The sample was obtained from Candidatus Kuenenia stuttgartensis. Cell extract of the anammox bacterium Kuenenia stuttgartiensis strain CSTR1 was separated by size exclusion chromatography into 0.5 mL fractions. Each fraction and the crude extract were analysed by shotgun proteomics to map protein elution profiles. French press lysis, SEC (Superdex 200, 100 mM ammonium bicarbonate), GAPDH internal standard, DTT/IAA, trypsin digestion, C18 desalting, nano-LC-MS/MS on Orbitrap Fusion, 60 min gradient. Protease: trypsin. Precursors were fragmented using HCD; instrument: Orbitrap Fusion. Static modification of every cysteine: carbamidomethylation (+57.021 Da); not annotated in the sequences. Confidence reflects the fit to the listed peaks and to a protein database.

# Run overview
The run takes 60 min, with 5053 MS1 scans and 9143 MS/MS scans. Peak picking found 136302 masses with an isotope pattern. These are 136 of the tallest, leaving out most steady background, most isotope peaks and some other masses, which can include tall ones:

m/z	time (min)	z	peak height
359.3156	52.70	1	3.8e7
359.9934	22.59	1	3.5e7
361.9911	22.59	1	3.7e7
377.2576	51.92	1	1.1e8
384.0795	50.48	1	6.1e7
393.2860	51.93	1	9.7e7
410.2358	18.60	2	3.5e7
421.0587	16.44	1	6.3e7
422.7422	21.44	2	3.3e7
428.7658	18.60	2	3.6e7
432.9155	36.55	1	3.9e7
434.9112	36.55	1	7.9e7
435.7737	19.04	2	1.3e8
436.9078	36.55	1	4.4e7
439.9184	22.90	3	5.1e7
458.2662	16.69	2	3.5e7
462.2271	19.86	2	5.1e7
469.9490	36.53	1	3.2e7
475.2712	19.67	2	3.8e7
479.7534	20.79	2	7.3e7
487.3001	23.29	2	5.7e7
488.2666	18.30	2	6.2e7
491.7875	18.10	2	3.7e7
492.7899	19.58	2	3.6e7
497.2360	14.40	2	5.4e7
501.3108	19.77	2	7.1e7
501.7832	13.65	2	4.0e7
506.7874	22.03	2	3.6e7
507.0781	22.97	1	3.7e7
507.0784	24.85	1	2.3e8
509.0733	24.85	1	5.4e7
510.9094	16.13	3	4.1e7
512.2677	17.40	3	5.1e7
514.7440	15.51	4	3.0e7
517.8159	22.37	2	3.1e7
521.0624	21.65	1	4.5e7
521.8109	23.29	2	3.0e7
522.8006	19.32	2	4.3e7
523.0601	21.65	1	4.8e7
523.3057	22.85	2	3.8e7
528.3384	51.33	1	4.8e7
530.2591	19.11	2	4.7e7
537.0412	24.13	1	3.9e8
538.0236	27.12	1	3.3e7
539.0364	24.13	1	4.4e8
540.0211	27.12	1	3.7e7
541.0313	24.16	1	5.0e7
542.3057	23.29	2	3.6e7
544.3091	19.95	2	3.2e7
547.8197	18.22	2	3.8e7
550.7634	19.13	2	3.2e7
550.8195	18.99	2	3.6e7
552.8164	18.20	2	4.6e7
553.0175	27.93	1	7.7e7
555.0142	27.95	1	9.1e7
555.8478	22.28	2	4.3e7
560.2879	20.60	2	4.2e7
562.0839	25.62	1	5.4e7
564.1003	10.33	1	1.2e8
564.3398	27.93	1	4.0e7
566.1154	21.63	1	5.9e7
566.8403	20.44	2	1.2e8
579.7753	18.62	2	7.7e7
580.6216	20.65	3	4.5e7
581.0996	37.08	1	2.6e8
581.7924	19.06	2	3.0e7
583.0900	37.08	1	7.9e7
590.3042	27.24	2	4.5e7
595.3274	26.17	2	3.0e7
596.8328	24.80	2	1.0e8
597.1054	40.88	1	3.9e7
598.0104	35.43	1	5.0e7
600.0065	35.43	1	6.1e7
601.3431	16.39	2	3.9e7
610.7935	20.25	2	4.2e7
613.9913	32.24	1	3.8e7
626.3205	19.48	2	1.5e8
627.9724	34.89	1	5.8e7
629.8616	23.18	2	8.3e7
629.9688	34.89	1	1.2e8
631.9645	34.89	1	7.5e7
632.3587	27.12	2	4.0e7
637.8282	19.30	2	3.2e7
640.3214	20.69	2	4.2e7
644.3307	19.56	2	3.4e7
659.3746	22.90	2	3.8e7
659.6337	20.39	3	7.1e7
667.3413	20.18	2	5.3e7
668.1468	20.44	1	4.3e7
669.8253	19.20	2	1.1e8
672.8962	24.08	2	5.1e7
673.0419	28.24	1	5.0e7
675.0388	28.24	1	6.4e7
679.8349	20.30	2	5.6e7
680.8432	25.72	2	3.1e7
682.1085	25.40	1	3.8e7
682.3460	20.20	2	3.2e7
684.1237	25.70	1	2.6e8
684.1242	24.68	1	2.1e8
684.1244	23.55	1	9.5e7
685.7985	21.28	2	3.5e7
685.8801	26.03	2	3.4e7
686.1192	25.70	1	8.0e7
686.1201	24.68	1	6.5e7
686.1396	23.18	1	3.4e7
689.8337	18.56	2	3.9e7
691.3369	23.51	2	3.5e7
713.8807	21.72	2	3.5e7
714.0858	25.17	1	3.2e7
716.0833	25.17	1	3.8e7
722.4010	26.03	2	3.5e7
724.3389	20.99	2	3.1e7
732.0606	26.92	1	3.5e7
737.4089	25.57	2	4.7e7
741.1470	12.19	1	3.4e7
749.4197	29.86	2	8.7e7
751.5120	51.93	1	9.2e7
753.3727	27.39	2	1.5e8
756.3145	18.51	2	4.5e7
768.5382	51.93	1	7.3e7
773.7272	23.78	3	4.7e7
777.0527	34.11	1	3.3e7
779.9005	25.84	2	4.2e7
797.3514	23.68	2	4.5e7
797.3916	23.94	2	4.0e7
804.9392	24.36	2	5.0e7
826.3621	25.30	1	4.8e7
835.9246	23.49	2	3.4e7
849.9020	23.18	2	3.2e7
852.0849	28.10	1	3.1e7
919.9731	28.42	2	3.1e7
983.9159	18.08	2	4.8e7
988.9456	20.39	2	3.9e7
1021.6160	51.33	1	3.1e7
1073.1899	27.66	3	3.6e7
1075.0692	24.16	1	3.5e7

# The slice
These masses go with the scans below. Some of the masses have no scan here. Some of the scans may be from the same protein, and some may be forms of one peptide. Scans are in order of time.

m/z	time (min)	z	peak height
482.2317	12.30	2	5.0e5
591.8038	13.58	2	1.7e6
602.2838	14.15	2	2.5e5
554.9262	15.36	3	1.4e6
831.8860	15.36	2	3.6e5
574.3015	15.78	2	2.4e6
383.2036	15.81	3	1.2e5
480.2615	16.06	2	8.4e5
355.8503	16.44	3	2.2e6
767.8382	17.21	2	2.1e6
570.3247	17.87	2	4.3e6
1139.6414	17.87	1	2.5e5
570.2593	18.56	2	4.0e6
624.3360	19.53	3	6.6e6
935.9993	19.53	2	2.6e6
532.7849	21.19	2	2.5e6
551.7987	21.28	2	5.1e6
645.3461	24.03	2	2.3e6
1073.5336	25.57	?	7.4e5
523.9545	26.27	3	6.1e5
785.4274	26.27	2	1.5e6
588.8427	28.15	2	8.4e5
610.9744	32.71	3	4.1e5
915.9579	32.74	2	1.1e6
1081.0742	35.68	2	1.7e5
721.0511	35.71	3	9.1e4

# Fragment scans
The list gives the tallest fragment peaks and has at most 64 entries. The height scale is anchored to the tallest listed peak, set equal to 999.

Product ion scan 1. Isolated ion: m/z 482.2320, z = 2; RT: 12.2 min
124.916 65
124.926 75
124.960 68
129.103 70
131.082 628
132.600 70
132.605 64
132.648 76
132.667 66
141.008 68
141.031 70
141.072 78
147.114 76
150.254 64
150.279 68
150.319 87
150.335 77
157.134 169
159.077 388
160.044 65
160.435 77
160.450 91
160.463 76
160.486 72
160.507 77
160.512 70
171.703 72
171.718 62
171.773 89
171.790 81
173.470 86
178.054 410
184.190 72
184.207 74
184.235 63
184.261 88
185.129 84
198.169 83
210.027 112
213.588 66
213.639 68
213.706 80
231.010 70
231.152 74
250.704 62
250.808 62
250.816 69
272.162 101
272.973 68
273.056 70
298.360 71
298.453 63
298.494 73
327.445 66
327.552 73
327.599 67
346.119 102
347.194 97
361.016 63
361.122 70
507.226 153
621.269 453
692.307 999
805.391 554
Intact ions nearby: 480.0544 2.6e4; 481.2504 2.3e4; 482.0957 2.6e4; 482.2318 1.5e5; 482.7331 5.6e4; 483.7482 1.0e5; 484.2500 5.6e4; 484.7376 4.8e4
Matched peaks:
129.103: y1-H2O
131.082: a2
147.114: y1
157.134: internal AL-CO
159.077: b2
185.129: internal AL
272.162: b3
346.119: internal ANC
347.194: y3
361.122: internal CAE
507.226: y4
621.269: y5
692.307: y6
805.391: y7
ID: SALANCAEK - 0.99

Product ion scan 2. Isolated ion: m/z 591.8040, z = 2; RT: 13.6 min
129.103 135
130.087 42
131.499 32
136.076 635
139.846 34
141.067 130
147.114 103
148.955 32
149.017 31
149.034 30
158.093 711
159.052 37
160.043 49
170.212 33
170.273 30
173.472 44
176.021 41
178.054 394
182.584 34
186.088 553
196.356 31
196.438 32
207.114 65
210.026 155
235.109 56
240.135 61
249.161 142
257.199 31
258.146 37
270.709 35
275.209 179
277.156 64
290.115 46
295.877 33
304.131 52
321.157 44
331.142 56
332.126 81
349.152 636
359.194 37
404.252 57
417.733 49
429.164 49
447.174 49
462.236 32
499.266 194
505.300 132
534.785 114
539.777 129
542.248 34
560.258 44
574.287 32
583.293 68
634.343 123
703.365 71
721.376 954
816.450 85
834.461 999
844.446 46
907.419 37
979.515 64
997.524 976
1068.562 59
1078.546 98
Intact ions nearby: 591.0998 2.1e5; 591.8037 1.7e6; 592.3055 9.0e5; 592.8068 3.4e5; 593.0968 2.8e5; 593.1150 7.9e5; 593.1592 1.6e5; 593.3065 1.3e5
Matched peaks:
129.103: y1-H2O
130.087: y1-NH3
136.076: immonium Y
147.114: y1
158.093: a2
186.088: b2
207.114: internal AY-CO
235.109: internal AY
240.135: internal EK-H2O
249.161: internal YL-CO
257.199: y2-H2O
258.146: internal EK
275.209: y2
277.156: internal YL
321.157: a3
331.142: b3-H2O
332.126: b3-NH3
349.152: b3
359.194: internal TEK
404.252: y3
417.733: y7^2+
447.174: internal SETE
462.236: b4
499.266: y8^2+
505.300: y4
534.785: y9^2+
583.293: p-NH3^2+
634.343: y5
703.365: y6-H2O
721.376: y6
816.450: y7-H2O
834.461: y7
979.515: y8-H2O
997.524: y8
1068.562: y9
ID: NAYLSETEKK - 0.99

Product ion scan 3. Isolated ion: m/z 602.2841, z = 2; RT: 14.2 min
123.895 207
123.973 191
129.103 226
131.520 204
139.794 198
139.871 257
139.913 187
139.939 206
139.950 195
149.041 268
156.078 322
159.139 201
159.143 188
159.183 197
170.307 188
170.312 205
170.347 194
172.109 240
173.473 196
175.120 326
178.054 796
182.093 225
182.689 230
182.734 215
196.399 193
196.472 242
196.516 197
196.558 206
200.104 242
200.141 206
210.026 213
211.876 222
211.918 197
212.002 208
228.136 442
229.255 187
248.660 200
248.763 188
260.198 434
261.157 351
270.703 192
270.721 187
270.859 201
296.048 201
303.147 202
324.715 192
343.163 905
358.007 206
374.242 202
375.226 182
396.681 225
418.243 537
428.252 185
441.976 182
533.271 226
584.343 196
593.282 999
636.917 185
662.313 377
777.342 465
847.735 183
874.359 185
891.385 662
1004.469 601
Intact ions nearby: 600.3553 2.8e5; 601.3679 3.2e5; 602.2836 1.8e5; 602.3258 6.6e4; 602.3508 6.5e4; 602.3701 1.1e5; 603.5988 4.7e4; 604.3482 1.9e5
Matched peaks:
172.109: a2
175.120: y1
182.093: b2-H2O
200.104: b2
343.163: internal LND
418.243: y4
533.271: y5
593.282: p-H2O^2+
662.313: y6
777.342: y7
874.359: y8-NH3
891.385: y8
1004.469: y9
ID: QALNDEDGSVR - 0.99

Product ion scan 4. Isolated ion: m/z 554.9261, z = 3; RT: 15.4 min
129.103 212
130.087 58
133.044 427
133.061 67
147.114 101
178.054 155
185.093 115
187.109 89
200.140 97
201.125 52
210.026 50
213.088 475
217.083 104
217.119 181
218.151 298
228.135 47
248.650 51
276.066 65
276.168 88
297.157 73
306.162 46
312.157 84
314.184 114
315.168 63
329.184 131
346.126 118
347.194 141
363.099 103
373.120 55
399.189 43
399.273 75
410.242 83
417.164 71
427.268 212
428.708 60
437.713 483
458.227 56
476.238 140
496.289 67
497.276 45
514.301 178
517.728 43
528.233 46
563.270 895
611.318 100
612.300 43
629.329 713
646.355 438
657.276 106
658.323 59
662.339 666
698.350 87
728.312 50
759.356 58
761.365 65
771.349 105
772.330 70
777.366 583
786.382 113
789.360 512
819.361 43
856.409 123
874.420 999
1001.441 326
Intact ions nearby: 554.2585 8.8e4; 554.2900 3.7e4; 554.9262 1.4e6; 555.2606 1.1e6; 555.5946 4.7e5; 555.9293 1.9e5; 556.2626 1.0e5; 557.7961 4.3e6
Matched peaks:
129.103: y1-H2O
130.087: y1-NH3
133.044: immonium C(cam)
147.114: y1
185.093: internal PD-CO
187.109: internal VS
200.140: b2
201.125: y2-NH3
213.088: internal PD
217.083: internal SE
218.151: y2
228.135: internal NL
248.650: b5-H2O^2+
276.066: internal DC
297.157: b3-NH3
306.162: b6-H2O^2+
312.157: internal PDV
314.184: b3
315.168: b6^2+
329.184: y3-H2O
346.126: internal SEE
347.194: y3
363.099: internal SDC
373.120: internal DCP
399.189: internal PDVS
399.273: a4
410.242: b4-NH3
417.164: internal SEEA
427.268: b4
428.708: y8-H2O^2+
437.713: y8^2+
458.227: y4-H2O
476.238: y4
496.289: b5-H2O
497.276: b5-NH3
514.301: b5
517.728: y9^2+
528.233: internal PDVSE
563.270: y5
611.318: b6-H2O
612.300: b6-NH3
629.329: b6
657.276: internal PDVSEE
662.339: y6
759.356: y7-H2O
761.365: a7
771.349: b7-H2O
772.330: b7-NH3
777.366: y7
789.360: b7
856.409: y8-H2O
874.420: y8
1001.441: b9
ID: KANLSDCPDVSEEAK - 0.99

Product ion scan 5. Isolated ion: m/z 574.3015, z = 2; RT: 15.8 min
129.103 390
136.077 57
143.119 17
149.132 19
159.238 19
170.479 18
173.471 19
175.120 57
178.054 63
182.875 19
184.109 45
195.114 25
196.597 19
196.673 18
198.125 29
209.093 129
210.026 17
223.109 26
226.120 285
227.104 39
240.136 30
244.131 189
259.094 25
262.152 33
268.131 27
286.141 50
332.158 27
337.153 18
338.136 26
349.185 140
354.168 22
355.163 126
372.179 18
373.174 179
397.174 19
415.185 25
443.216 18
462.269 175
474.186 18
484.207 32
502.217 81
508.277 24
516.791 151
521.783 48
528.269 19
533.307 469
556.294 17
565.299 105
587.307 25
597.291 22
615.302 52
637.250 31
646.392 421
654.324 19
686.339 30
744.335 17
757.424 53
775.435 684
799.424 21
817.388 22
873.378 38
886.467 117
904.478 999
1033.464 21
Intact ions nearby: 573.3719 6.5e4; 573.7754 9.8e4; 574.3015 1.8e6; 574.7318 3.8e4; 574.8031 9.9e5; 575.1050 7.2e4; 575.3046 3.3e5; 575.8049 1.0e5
Matched peaks:
175.120: y1
226.120: b2-H2O
227.104: b2-NH3
244.131: b2
259.094: internal EE
262.152: y2
332.158: y3-NH3
349.185: y3
354.168: internal EEL-H2O
355.163: b3-H2O
372.179: internal EEL
373.174: b3
443.216: internal EELA
462.269: y4
484.207: b4-H2O
502.217: b4
508.277: y9-NH3^2+
516.791: y9^2+
533.307: y5
565.299: p-H2O^2+
587.307: a5
597.291: b5-H2O
615.302: b5
646.392: y6
686.339: b6
757.424: y7-H2O
775.435: y7
799.424: b7
904.478: y8
ID: DKEELALSSR - 0.99

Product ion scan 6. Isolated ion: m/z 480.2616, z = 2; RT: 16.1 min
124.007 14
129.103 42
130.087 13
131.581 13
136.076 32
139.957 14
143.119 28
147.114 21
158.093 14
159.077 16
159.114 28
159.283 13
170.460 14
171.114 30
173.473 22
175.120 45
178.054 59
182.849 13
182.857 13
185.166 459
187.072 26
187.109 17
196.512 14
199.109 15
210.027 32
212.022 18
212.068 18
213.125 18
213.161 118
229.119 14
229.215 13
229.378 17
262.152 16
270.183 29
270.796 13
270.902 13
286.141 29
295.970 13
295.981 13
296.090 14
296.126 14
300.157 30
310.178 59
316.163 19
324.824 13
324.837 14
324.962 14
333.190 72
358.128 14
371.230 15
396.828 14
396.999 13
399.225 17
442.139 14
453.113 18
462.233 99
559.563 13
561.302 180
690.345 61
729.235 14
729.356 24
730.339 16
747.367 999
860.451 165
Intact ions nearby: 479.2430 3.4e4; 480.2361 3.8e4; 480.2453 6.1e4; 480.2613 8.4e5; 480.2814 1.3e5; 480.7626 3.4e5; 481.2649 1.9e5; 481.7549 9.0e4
Matched peaks:
143.119: internal LG-CO
158.093: y1-NH3
159.077: internal AS
171.114: internal LG
175.120: y1
185.166: a2
187.072: internal GE
213.161: b2
229.119: internal EV
262.152: y2
270.183: b3
286.141: internal GEV
300.157: internal LGE
316.163: y3-NH3
333.190: y3
371.230: a4
399.225: b4
462.233: y4
561.302: y5
690.345: y6
729.356: y7-H2O
730.339: y7-NH3
747.367: y7
860.451: y8
ID: VLGEVEASR - 0.99

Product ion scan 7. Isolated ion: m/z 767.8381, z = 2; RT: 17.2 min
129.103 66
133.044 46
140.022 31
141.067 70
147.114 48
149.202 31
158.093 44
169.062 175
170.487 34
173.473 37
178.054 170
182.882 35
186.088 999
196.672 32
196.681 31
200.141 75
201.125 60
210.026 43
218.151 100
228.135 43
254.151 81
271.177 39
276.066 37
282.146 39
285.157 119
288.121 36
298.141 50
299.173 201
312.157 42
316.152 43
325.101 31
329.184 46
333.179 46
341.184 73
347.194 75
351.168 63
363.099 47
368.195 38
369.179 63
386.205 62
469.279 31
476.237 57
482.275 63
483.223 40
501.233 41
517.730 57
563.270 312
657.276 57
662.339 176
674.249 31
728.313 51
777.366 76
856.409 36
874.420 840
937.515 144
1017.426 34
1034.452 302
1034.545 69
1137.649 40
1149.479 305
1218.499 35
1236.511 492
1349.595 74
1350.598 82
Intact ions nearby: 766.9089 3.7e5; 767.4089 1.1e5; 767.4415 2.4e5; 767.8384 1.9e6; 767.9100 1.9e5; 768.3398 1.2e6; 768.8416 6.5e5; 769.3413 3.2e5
Relative to scan 4, the neutral mass is about 128.09 Da lighter. The peaks in common include that scan's y2, y3, y4, y5, y6, y7, y8 and y9^2+. Shifted by that mass: that scan's b3 to 186.088 (b2 here), b4 to 299.173 (b3 here), b5 to 386.205 (b4 here), b6 to 501.233 (b5 here).
Matched peaks:
129.103: y1-H2O
133.044: immonium C(cam)
147.114: y1
158.093: a2
169.062: b2-NH3
186.088: b2
200.141: y2-H2O
201.125: y2-NH3
218.151: y2
228.135: internal NL
271.177: a3
276.066: internal DC
282.146: b3-NH3
298.141: internal LSD-H2O
299.173: b3
312.157: internal PDV
316.152: internal LSD
329.184: y3-H2O
347.194: y3
363.099: internal SDC
368.195: b4-H2O
369.179: b4-NH3
386.205: b4
476.237: y4
483.223: b5-H2O
501.233: b5
517.730: y9^2+
563.270: y5
657.276: internal PDVSEE
662.339: y6
777.366: y7
856.409: y8-H2O
874.420: y8
1017.426: y9-NH3
1034.452: y9
1149.479: y10
1218.499: y11-H2O
1236.511: y11
1349.595: y12
1350.598: y12 iso1
ID: ANLSDCPDVSEEAK - 0.99

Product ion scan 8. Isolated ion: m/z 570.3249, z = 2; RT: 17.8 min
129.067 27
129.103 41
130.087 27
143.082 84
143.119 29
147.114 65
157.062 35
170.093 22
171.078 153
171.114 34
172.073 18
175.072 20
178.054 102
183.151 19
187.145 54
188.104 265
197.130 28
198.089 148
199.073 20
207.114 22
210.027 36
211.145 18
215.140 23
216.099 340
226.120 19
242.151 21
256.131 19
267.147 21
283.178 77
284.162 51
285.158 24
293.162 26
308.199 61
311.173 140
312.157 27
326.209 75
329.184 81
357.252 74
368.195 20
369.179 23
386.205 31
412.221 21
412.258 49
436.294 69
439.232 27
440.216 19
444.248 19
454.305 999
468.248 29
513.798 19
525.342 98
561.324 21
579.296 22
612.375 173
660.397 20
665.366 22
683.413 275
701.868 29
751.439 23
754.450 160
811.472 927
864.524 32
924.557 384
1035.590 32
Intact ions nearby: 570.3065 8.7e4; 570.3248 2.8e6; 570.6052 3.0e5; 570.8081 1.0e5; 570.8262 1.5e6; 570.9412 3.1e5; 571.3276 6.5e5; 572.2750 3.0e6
Matched peaks:
129.067: internal GA
129.103: y1-H2O
130.087: y1-NH3
143.082: internal AA
143.119: internal LG-CO
147.114: y1
171.114: internal LG
183.151: internal PI-CO
187.145: internal TL-CO
188.104: a2
197.130: internal TL-H2O
198.089: b2-H2O
199.073: b2-NH3
211.145: internal PI
215.140: internal TL
216.099: b2
242.151: internal LGA
256.131: internal SAP
308.199: internal PPI
311.173: b3-H2O
312.157: b3-NH3
329.184: b3
357.252: y3
368.195: b4-H2O
369.179: b4-NH3
386.205: b4
436.294: y4-H2O
439.232: b5-H2O
440.216: b5-NH3
454.305: y4
525.342: y5
561.324: p-H2O^2+
612.375: y6
683.413: y7
754.450: y8
811.472: y9
924.557: y10
ID: NTLGAASAPPIK - 0.99

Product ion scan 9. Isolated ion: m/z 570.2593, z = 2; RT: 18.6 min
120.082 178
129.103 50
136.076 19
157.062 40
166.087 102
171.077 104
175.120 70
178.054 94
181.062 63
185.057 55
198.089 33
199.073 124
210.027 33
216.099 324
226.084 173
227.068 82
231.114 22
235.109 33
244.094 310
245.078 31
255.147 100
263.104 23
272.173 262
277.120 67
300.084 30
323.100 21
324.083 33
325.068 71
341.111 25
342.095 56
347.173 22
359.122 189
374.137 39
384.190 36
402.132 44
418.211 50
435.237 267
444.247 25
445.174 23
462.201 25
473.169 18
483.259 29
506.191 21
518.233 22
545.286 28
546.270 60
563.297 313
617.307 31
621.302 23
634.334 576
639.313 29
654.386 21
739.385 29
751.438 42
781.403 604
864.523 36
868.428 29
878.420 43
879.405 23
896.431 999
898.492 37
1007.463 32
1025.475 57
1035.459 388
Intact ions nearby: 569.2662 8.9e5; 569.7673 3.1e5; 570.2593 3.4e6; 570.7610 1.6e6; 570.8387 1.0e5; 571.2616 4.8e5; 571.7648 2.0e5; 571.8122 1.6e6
Matched peaks:
120.082: immonium F
136.076: immonium Y
175.120: y1
216.099: a2
226.084: b2-H2O
227.068: b2-NH3
235.109: internal DF-CO
244.094: b2
245.078: internal ED
255.147: y2-NH3
263.104: internal DF
272.173: y2
341.111: b3-H2O
342.095: b3-NH3
347.173: internal FAQ
359.122: b3
418.211: y3-NH3
435.237: y3
462.201: internal DFAQ
506.191: b4
545.286: y4-H2O
546.270: y4-NH3
563.297: y4
617.307: y5-NH3
634.334: y5
781.403: y6
878.420: y7-H2O
879.405: y7-NH3
896.431: y7
1007.463: y8-H2O
1025.475: y8
ID: NEDFAQYPR - 0.99

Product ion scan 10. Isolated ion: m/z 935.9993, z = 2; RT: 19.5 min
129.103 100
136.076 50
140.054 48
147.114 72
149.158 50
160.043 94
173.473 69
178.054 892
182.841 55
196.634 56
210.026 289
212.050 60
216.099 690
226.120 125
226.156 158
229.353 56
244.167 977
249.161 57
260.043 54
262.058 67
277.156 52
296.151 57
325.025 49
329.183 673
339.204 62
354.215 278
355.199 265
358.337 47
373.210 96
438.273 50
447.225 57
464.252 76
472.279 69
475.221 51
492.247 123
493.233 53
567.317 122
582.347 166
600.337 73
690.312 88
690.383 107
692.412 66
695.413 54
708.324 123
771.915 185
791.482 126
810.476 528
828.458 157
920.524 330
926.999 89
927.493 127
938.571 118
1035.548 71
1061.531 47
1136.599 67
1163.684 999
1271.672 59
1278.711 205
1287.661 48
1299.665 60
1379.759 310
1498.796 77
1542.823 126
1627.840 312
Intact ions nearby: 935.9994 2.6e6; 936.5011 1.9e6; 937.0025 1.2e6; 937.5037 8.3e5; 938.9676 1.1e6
Matched peaks:
129.103: y1-H2O
136.076: immonium Y
147.114: y1
216.099: b2
226.120: internal PQ
226.156: y2-H2O
244.167: y2
249.161: internal LY-CO
277.156: internal LY
329.183: b3
339.204: internal PIQ
354.215: internal PQK
355.199: y3-H2O
373.210: y3
438.273: internal PIQV
464.252: a4
472.279: y4
475.221: b4-NH3
492.247: b4
493.233: internal LYTD
567.317: internal PIQVE
582.347: y10^2+
600.337: y5
690.312: b6-H2O
690.383: y12^2+
692.412: internal PQKPIQ
695.413: y6-H2O
708.324: b6
771.915: y13^2+
810.476: y7
828.458: y14^2+
926.999: p-H2O^2+
927.493: p-NH3^2+
938.571: y8
1061.531: b9
1163.684: y10
1271.672: b11
1278.711: y11
1379.759: y12
1498.796: b13
1542.823: y13
1627.840: b14
ID: TNLYTDPQKPIQVEPK - 0.99

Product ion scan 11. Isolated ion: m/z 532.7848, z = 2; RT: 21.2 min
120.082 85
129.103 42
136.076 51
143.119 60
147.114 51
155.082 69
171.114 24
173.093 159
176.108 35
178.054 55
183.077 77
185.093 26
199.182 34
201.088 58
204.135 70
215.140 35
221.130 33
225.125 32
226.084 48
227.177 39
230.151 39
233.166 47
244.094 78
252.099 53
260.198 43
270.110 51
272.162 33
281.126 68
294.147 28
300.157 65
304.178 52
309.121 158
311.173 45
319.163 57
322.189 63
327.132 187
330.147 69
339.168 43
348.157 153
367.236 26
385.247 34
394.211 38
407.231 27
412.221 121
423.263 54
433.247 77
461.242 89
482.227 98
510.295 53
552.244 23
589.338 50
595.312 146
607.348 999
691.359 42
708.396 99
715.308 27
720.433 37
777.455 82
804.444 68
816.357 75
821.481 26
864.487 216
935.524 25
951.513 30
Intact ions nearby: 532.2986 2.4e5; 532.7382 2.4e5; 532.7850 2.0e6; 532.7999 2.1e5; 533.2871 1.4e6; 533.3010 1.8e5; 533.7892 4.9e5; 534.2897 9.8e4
Matched peaks:
129.103: y1-H2O
136.076: immonium Y
143.119: internal GI-CO
147.114: y1
171.114: internal GI
173.093: a2
183.077: b2-H2O
185.093: internal PS
201.088: b2
260.198: y2
270.110: b3-H2O
304.178: y5^2+
327.132: b4-H2O
330.147: internal PSY-H2O
348.157: internal PSY
423.263: y3
461.242: internal IPSY
510.295: y4
589.338: y5-H2O
607.348: y5
720.433: y6
777.455: y7
864.487: y8
935.524: y9
ID: EASGIPSYLK - 0.99

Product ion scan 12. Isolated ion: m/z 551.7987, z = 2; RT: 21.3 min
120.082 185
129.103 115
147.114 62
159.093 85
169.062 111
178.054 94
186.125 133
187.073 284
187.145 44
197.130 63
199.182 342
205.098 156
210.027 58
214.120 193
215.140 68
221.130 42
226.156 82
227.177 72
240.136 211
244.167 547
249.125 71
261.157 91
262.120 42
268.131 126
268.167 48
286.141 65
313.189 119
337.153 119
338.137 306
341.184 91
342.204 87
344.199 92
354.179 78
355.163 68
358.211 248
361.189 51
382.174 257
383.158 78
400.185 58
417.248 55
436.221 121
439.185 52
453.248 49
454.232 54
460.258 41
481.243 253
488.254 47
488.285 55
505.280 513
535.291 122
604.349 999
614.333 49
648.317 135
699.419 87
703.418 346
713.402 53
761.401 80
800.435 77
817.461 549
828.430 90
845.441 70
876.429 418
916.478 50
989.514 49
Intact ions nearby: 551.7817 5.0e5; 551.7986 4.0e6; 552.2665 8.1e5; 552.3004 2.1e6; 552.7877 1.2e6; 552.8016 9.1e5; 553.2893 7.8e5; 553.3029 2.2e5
Matched peaks:
120.082: immonium F
129.103: y1-H2O
147.114: y1
169.062: b2-H2O
186.125: internal VN-CO
187.073: b2
214.120: internal VN
226.156: y2-H2O
244.167: y2
262.120: internal FN
268.131: b3-H2O
286.141: b3
313.189: internal VNV
341.184: y3-NH3
358.211: y3
361.189: internal VFN
382.174: b4-H2O
383.158: b4-NH3
400.185: b4
460.258: internal NVVF
481.243: b5-H2O
488.254: y4-NH3
505.280: y4
604.349: y5
703.418: y6
800.435: y7-NH3
817.461: y7
ID: EGVNVVFNPK - 0.99

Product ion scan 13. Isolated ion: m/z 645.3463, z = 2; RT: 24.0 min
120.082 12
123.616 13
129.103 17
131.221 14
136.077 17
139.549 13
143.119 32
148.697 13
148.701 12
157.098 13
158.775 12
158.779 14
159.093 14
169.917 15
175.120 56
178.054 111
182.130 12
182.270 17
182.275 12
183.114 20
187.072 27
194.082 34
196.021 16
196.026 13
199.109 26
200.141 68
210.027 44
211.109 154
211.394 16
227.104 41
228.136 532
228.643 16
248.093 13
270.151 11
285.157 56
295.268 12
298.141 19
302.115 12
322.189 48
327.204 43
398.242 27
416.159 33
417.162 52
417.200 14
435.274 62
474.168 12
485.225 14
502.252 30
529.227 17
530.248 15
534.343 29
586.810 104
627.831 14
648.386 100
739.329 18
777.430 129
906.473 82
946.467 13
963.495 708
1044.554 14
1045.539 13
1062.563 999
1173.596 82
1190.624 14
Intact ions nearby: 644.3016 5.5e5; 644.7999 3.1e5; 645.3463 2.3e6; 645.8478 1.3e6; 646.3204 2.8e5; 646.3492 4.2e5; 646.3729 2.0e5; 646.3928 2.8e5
Matched peaks:
120.082: immonium F
129.103: internal VG-CO
157.098: internal VG
175.120: y1
187.072: internal GE
200.141: a2
211.109: b2-NH3
228.136: b2
285.157: internal QVG
322.189: y2
327.204: b3
435.274: y3
534.343: y4
586.810: y10-H2O^2+
648.386: y5
739.329: b7-NH3
777.430: y6
906.473: y7
946.467: y8-NH3
963.495: y8
1044.554: y9-H2O
1045.539: y9-NH3
1062.563: y9
1173.596: y10-NH3
1190.624: y10
ID: VQVGEENVLFR - 0.99

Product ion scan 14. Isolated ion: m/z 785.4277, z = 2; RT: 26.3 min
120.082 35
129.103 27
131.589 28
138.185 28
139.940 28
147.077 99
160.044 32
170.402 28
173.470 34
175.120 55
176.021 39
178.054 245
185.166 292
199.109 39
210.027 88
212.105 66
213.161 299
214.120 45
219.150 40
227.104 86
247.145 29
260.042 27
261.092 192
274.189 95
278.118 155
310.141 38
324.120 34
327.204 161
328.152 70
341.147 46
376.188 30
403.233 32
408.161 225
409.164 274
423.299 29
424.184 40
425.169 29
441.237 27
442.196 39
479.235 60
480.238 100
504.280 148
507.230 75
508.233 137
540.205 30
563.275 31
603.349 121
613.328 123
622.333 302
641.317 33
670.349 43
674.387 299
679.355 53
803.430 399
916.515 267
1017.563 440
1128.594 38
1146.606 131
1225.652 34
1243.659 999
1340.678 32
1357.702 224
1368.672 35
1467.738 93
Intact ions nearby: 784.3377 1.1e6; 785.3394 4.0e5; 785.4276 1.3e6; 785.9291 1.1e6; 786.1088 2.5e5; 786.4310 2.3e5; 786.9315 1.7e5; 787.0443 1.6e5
Matched peaks:
175.120: y1
185.166: a2
199.109: internal PE-CO
212.105: internal NP
213.161: b2
214.120: internal VN
227.104: internal PE
274.189: y2
310.141: internal PET-H2O
327.204: b3
328.152: internal PET
341.147: internal NPE
403.233: y3
441.237: internal PETL
442.196: internal NPET
504.280: y4
603.349: y5
613.328: y11-H2O^2+
622.333: y11^2+
641.317: internal PETLEA
670.349: y12-H2O^2+
674.387: y6
679.355: y12^2+
803.430: y7
916.515: y8
1017.563: y9
1128.594: y10-H2O
1146.606: y10
1225.652: y11-H2O
1243.659: y11
1340.678: y12-NH3
1357.702: y12
ID: IVNPETLEAVTEVR - 0.99

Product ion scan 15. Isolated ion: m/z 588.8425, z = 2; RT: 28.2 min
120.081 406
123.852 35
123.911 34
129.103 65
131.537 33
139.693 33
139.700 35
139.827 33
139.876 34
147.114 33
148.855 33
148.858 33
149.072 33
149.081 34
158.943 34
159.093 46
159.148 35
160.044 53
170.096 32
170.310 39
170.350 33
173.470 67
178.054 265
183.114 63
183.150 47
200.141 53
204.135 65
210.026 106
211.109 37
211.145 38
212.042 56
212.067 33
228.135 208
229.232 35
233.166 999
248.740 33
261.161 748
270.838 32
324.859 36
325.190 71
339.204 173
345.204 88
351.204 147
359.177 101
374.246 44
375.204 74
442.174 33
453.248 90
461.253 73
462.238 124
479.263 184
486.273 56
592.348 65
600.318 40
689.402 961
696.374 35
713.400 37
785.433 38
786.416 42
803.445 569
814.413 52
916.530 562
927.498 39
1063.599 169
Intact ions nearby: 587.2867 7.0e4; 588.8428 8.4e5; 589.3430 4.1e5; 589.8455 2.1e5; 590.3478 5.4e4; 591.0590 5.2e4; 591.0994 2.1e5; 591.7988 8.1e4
Matched peaks:
120.081: immonium F
129.103: y1-H2O
147.114: y1
183.150: internal PI-CO
200.141: internal IN-CO
204.135: y2
211.145: internal PI
228.135: internal IN
233.166: a2
261.161: b2
325.190: internal INP
339.204: internal PIQ
345.204: y6^2+
351.204: y3
374.246: b3
375.204: internal FIN
453.248: internal NPIQ
461.253: y4-H2O
462.238: y4-NH3
479.263: y4
486.273: internal PIQF
592.348: y5
689.402: y6
786.416: y7-NH3
803.445: y7
916.530: y8
1063.599: y9
ID: IFINPIQFGK - 0.99

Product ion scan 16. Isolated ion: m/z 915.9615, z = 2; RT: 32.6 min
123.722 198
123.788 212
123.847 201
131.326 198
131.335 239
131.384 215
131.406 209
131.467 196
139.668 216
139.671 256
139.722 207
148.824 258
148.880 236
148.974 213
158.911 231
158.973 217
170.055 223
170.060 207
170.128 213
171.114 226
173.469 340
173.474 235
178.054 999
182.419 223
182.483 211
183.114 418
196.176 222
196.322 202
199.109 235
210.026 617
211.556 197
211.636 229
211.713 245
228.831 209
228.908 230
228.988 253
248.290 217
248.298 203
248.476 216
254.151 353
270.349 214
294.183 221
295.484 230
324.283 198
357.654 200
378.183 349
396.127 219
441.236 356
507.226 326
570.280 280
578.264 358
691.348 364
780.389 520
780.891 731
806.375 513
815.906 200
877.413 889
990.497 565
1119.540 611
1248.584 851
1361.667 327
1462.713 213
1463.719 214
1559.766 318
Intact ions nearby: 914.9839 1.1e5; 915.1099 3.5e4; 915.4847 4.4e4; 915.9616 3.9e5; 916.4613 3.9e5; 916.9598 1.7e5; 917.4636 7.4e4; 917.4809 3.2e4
Matched peaks:
183.114: b2-H2O
254.151: b3-H2O
378.183: y3
441.236: internal PTLE
507.226: y4
570.280: internal PTLEE
578.264: y5
691.348: y6
780.389: y14^2+
780.891: y14^2+ iso1
806.375: y7
815.906: y15^2+
877.413: y8
990.497: y9
1119.540: y10
1248.584: y11
1361.667: y12
1462.713: y13
1463.719: y13 iso1
1559.766: y14
ID: VTAPTLEELADLAECAK - 0.99

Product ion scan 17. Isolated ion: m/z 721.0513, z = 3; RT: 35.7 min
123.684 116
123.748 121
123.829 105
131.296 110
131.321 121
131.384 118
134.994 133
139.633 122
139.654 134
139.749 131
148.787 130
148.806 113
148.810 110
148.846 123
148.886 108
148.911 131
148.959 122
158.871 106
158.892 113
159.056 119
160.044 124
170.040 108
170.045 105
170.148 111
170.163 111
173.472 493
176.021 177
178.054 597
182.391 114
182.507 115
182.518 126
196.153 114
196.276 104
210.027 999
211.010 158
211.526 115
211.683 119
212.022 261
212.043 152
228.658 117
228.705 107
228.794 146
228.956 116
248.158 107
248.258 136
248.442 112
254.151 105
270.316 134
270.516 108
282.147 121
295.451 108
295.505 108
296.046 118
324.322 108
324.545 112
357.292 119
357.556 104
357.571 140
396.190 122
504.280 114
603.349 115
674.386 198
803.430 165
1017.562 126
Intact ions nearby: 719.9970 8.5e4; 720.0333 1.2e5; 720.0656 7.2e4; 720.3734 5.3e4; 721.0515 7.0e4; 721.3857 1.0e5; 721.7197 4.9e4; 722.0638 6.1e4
Relative to scan 14, this peptide measures about 591.29 Da heavier. Shared peaks include that scan's y4, y5, y6, y7 and y9.
Matched peaks:
504.280: y4
603.349: y5
674.386: y6
803.430: y7
1017.562: y9
ID: IDYLSIVNPETLEAVTEVR - 0.90

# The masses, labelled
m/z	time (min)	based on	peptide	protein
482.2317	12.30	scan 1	SALANCAEK	Corrinoid/iron-sulfur protein large subunit (A0A2C9CDH8)
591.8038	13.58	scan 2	NAYLSETEKK	panC
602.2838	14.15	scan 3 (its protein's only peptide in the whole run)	QALNDEDGSVR	HEAT repeat domain-containing protein (Q1Q012) (rests on one peptide)
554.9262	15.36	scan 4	KANLSDCPDVSEEAK	Corrinoid/iron-sulfur protein large subunit (A0A2C9CDH8)
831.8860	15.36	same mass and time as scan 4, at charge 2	KANLSDCPDVSEEAK	Corrinoid/iron-sulfur protein large subunit (A0A2C9CDH8)
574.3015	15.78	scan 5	DKEELALSSR	panC
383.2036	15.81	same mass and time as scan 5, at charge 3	DKEELALSSR	panC
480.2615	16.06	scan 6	VLGEVEASR	Corrinoid/iron-sulfur protein large subunit (A0A2C9CDH8)
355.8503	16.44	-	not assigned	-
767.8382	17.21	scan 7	ANLSDCPDVSEEAK	Corrinoid/iron-sulfur protein large subunit (A0A2C9CDH8)
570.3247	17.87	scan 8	NTLGAASAPPIK	Corrinoid/iron-sulfur protein large subunit (A0A2C9CDH8)
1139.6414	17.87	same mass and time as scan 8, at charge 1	NTLGAASAPPIK	Corrinoid/iron-sulfur protein large subunit (A0A2C9CDH8)
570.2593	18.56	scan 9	NEDFAQYPR	panC
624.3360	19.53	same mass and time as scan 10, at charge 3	TNLYTDPQKPIQVEPK	Corrinoid/iron-sulfur protein large subunit (A0A2C9CDH8)
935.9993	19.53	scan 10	TNLYTDPQKPIQVEPK	Corrinoid/iron-sulfur protein large subunit (A0A2C9CDH8)
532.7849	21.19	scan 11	EASGIPSYLK	Corrinoid/iron-sulfur protein large subunit (A0A2C9CDH8)
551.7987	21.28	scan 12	EGVNVVFNPK	panC
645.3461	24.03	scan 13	VQVGEENVLFR	Corrinoid/iron-sulfur protein large subunit (A0A2C9CDH8)
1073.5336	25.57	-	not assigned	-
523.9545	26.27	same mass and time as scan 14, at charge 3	IVNPETLEAVTEVR	panC
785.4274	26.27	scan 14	IVNPETLEAVTEVR	panC
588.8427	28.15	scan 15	IFINPIQFGK	panC
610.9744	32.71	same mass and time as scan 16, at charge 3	VTAPTLEELADLAECAK	Corrinoid/iron-sulfur protein large subunit (A0A2C9CDH8)
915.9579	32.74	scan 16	VTAPTLEELADLAECAK	Corrinoid/iron-sulfur protein large subunit (A0A2C9CDH8)
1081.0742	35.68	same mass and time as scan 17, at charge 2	IDYLSIVNPETLEAVTEVR	panC
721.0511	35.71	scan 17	IDYLSIVNPETLEAVTEVR	panC

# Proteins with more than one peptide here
- Scans 1, 4, 6, 7, 8, 10, 11, 13 and 16: 9 peptides of Corrinoid/iron-sulfur protein large subunit (acsC_1, A0A2C9CDH8, Kuenenia stuttgartiensis). These scans cover residues 36-62, 73-83, 170-178, 206-222, 309-324, 350-358 and 432-441 of its 446 residues.
- Scans 2, 5, 9, 12, 14, 15 and 17: 7 peptides of Pantothenate synthetase (panC, A0A2C9C9R8, Kuenenia stuttgartiensis). These scans cover residues 55-73, 85-94, 178-197 and 239-257 of its 290 residues.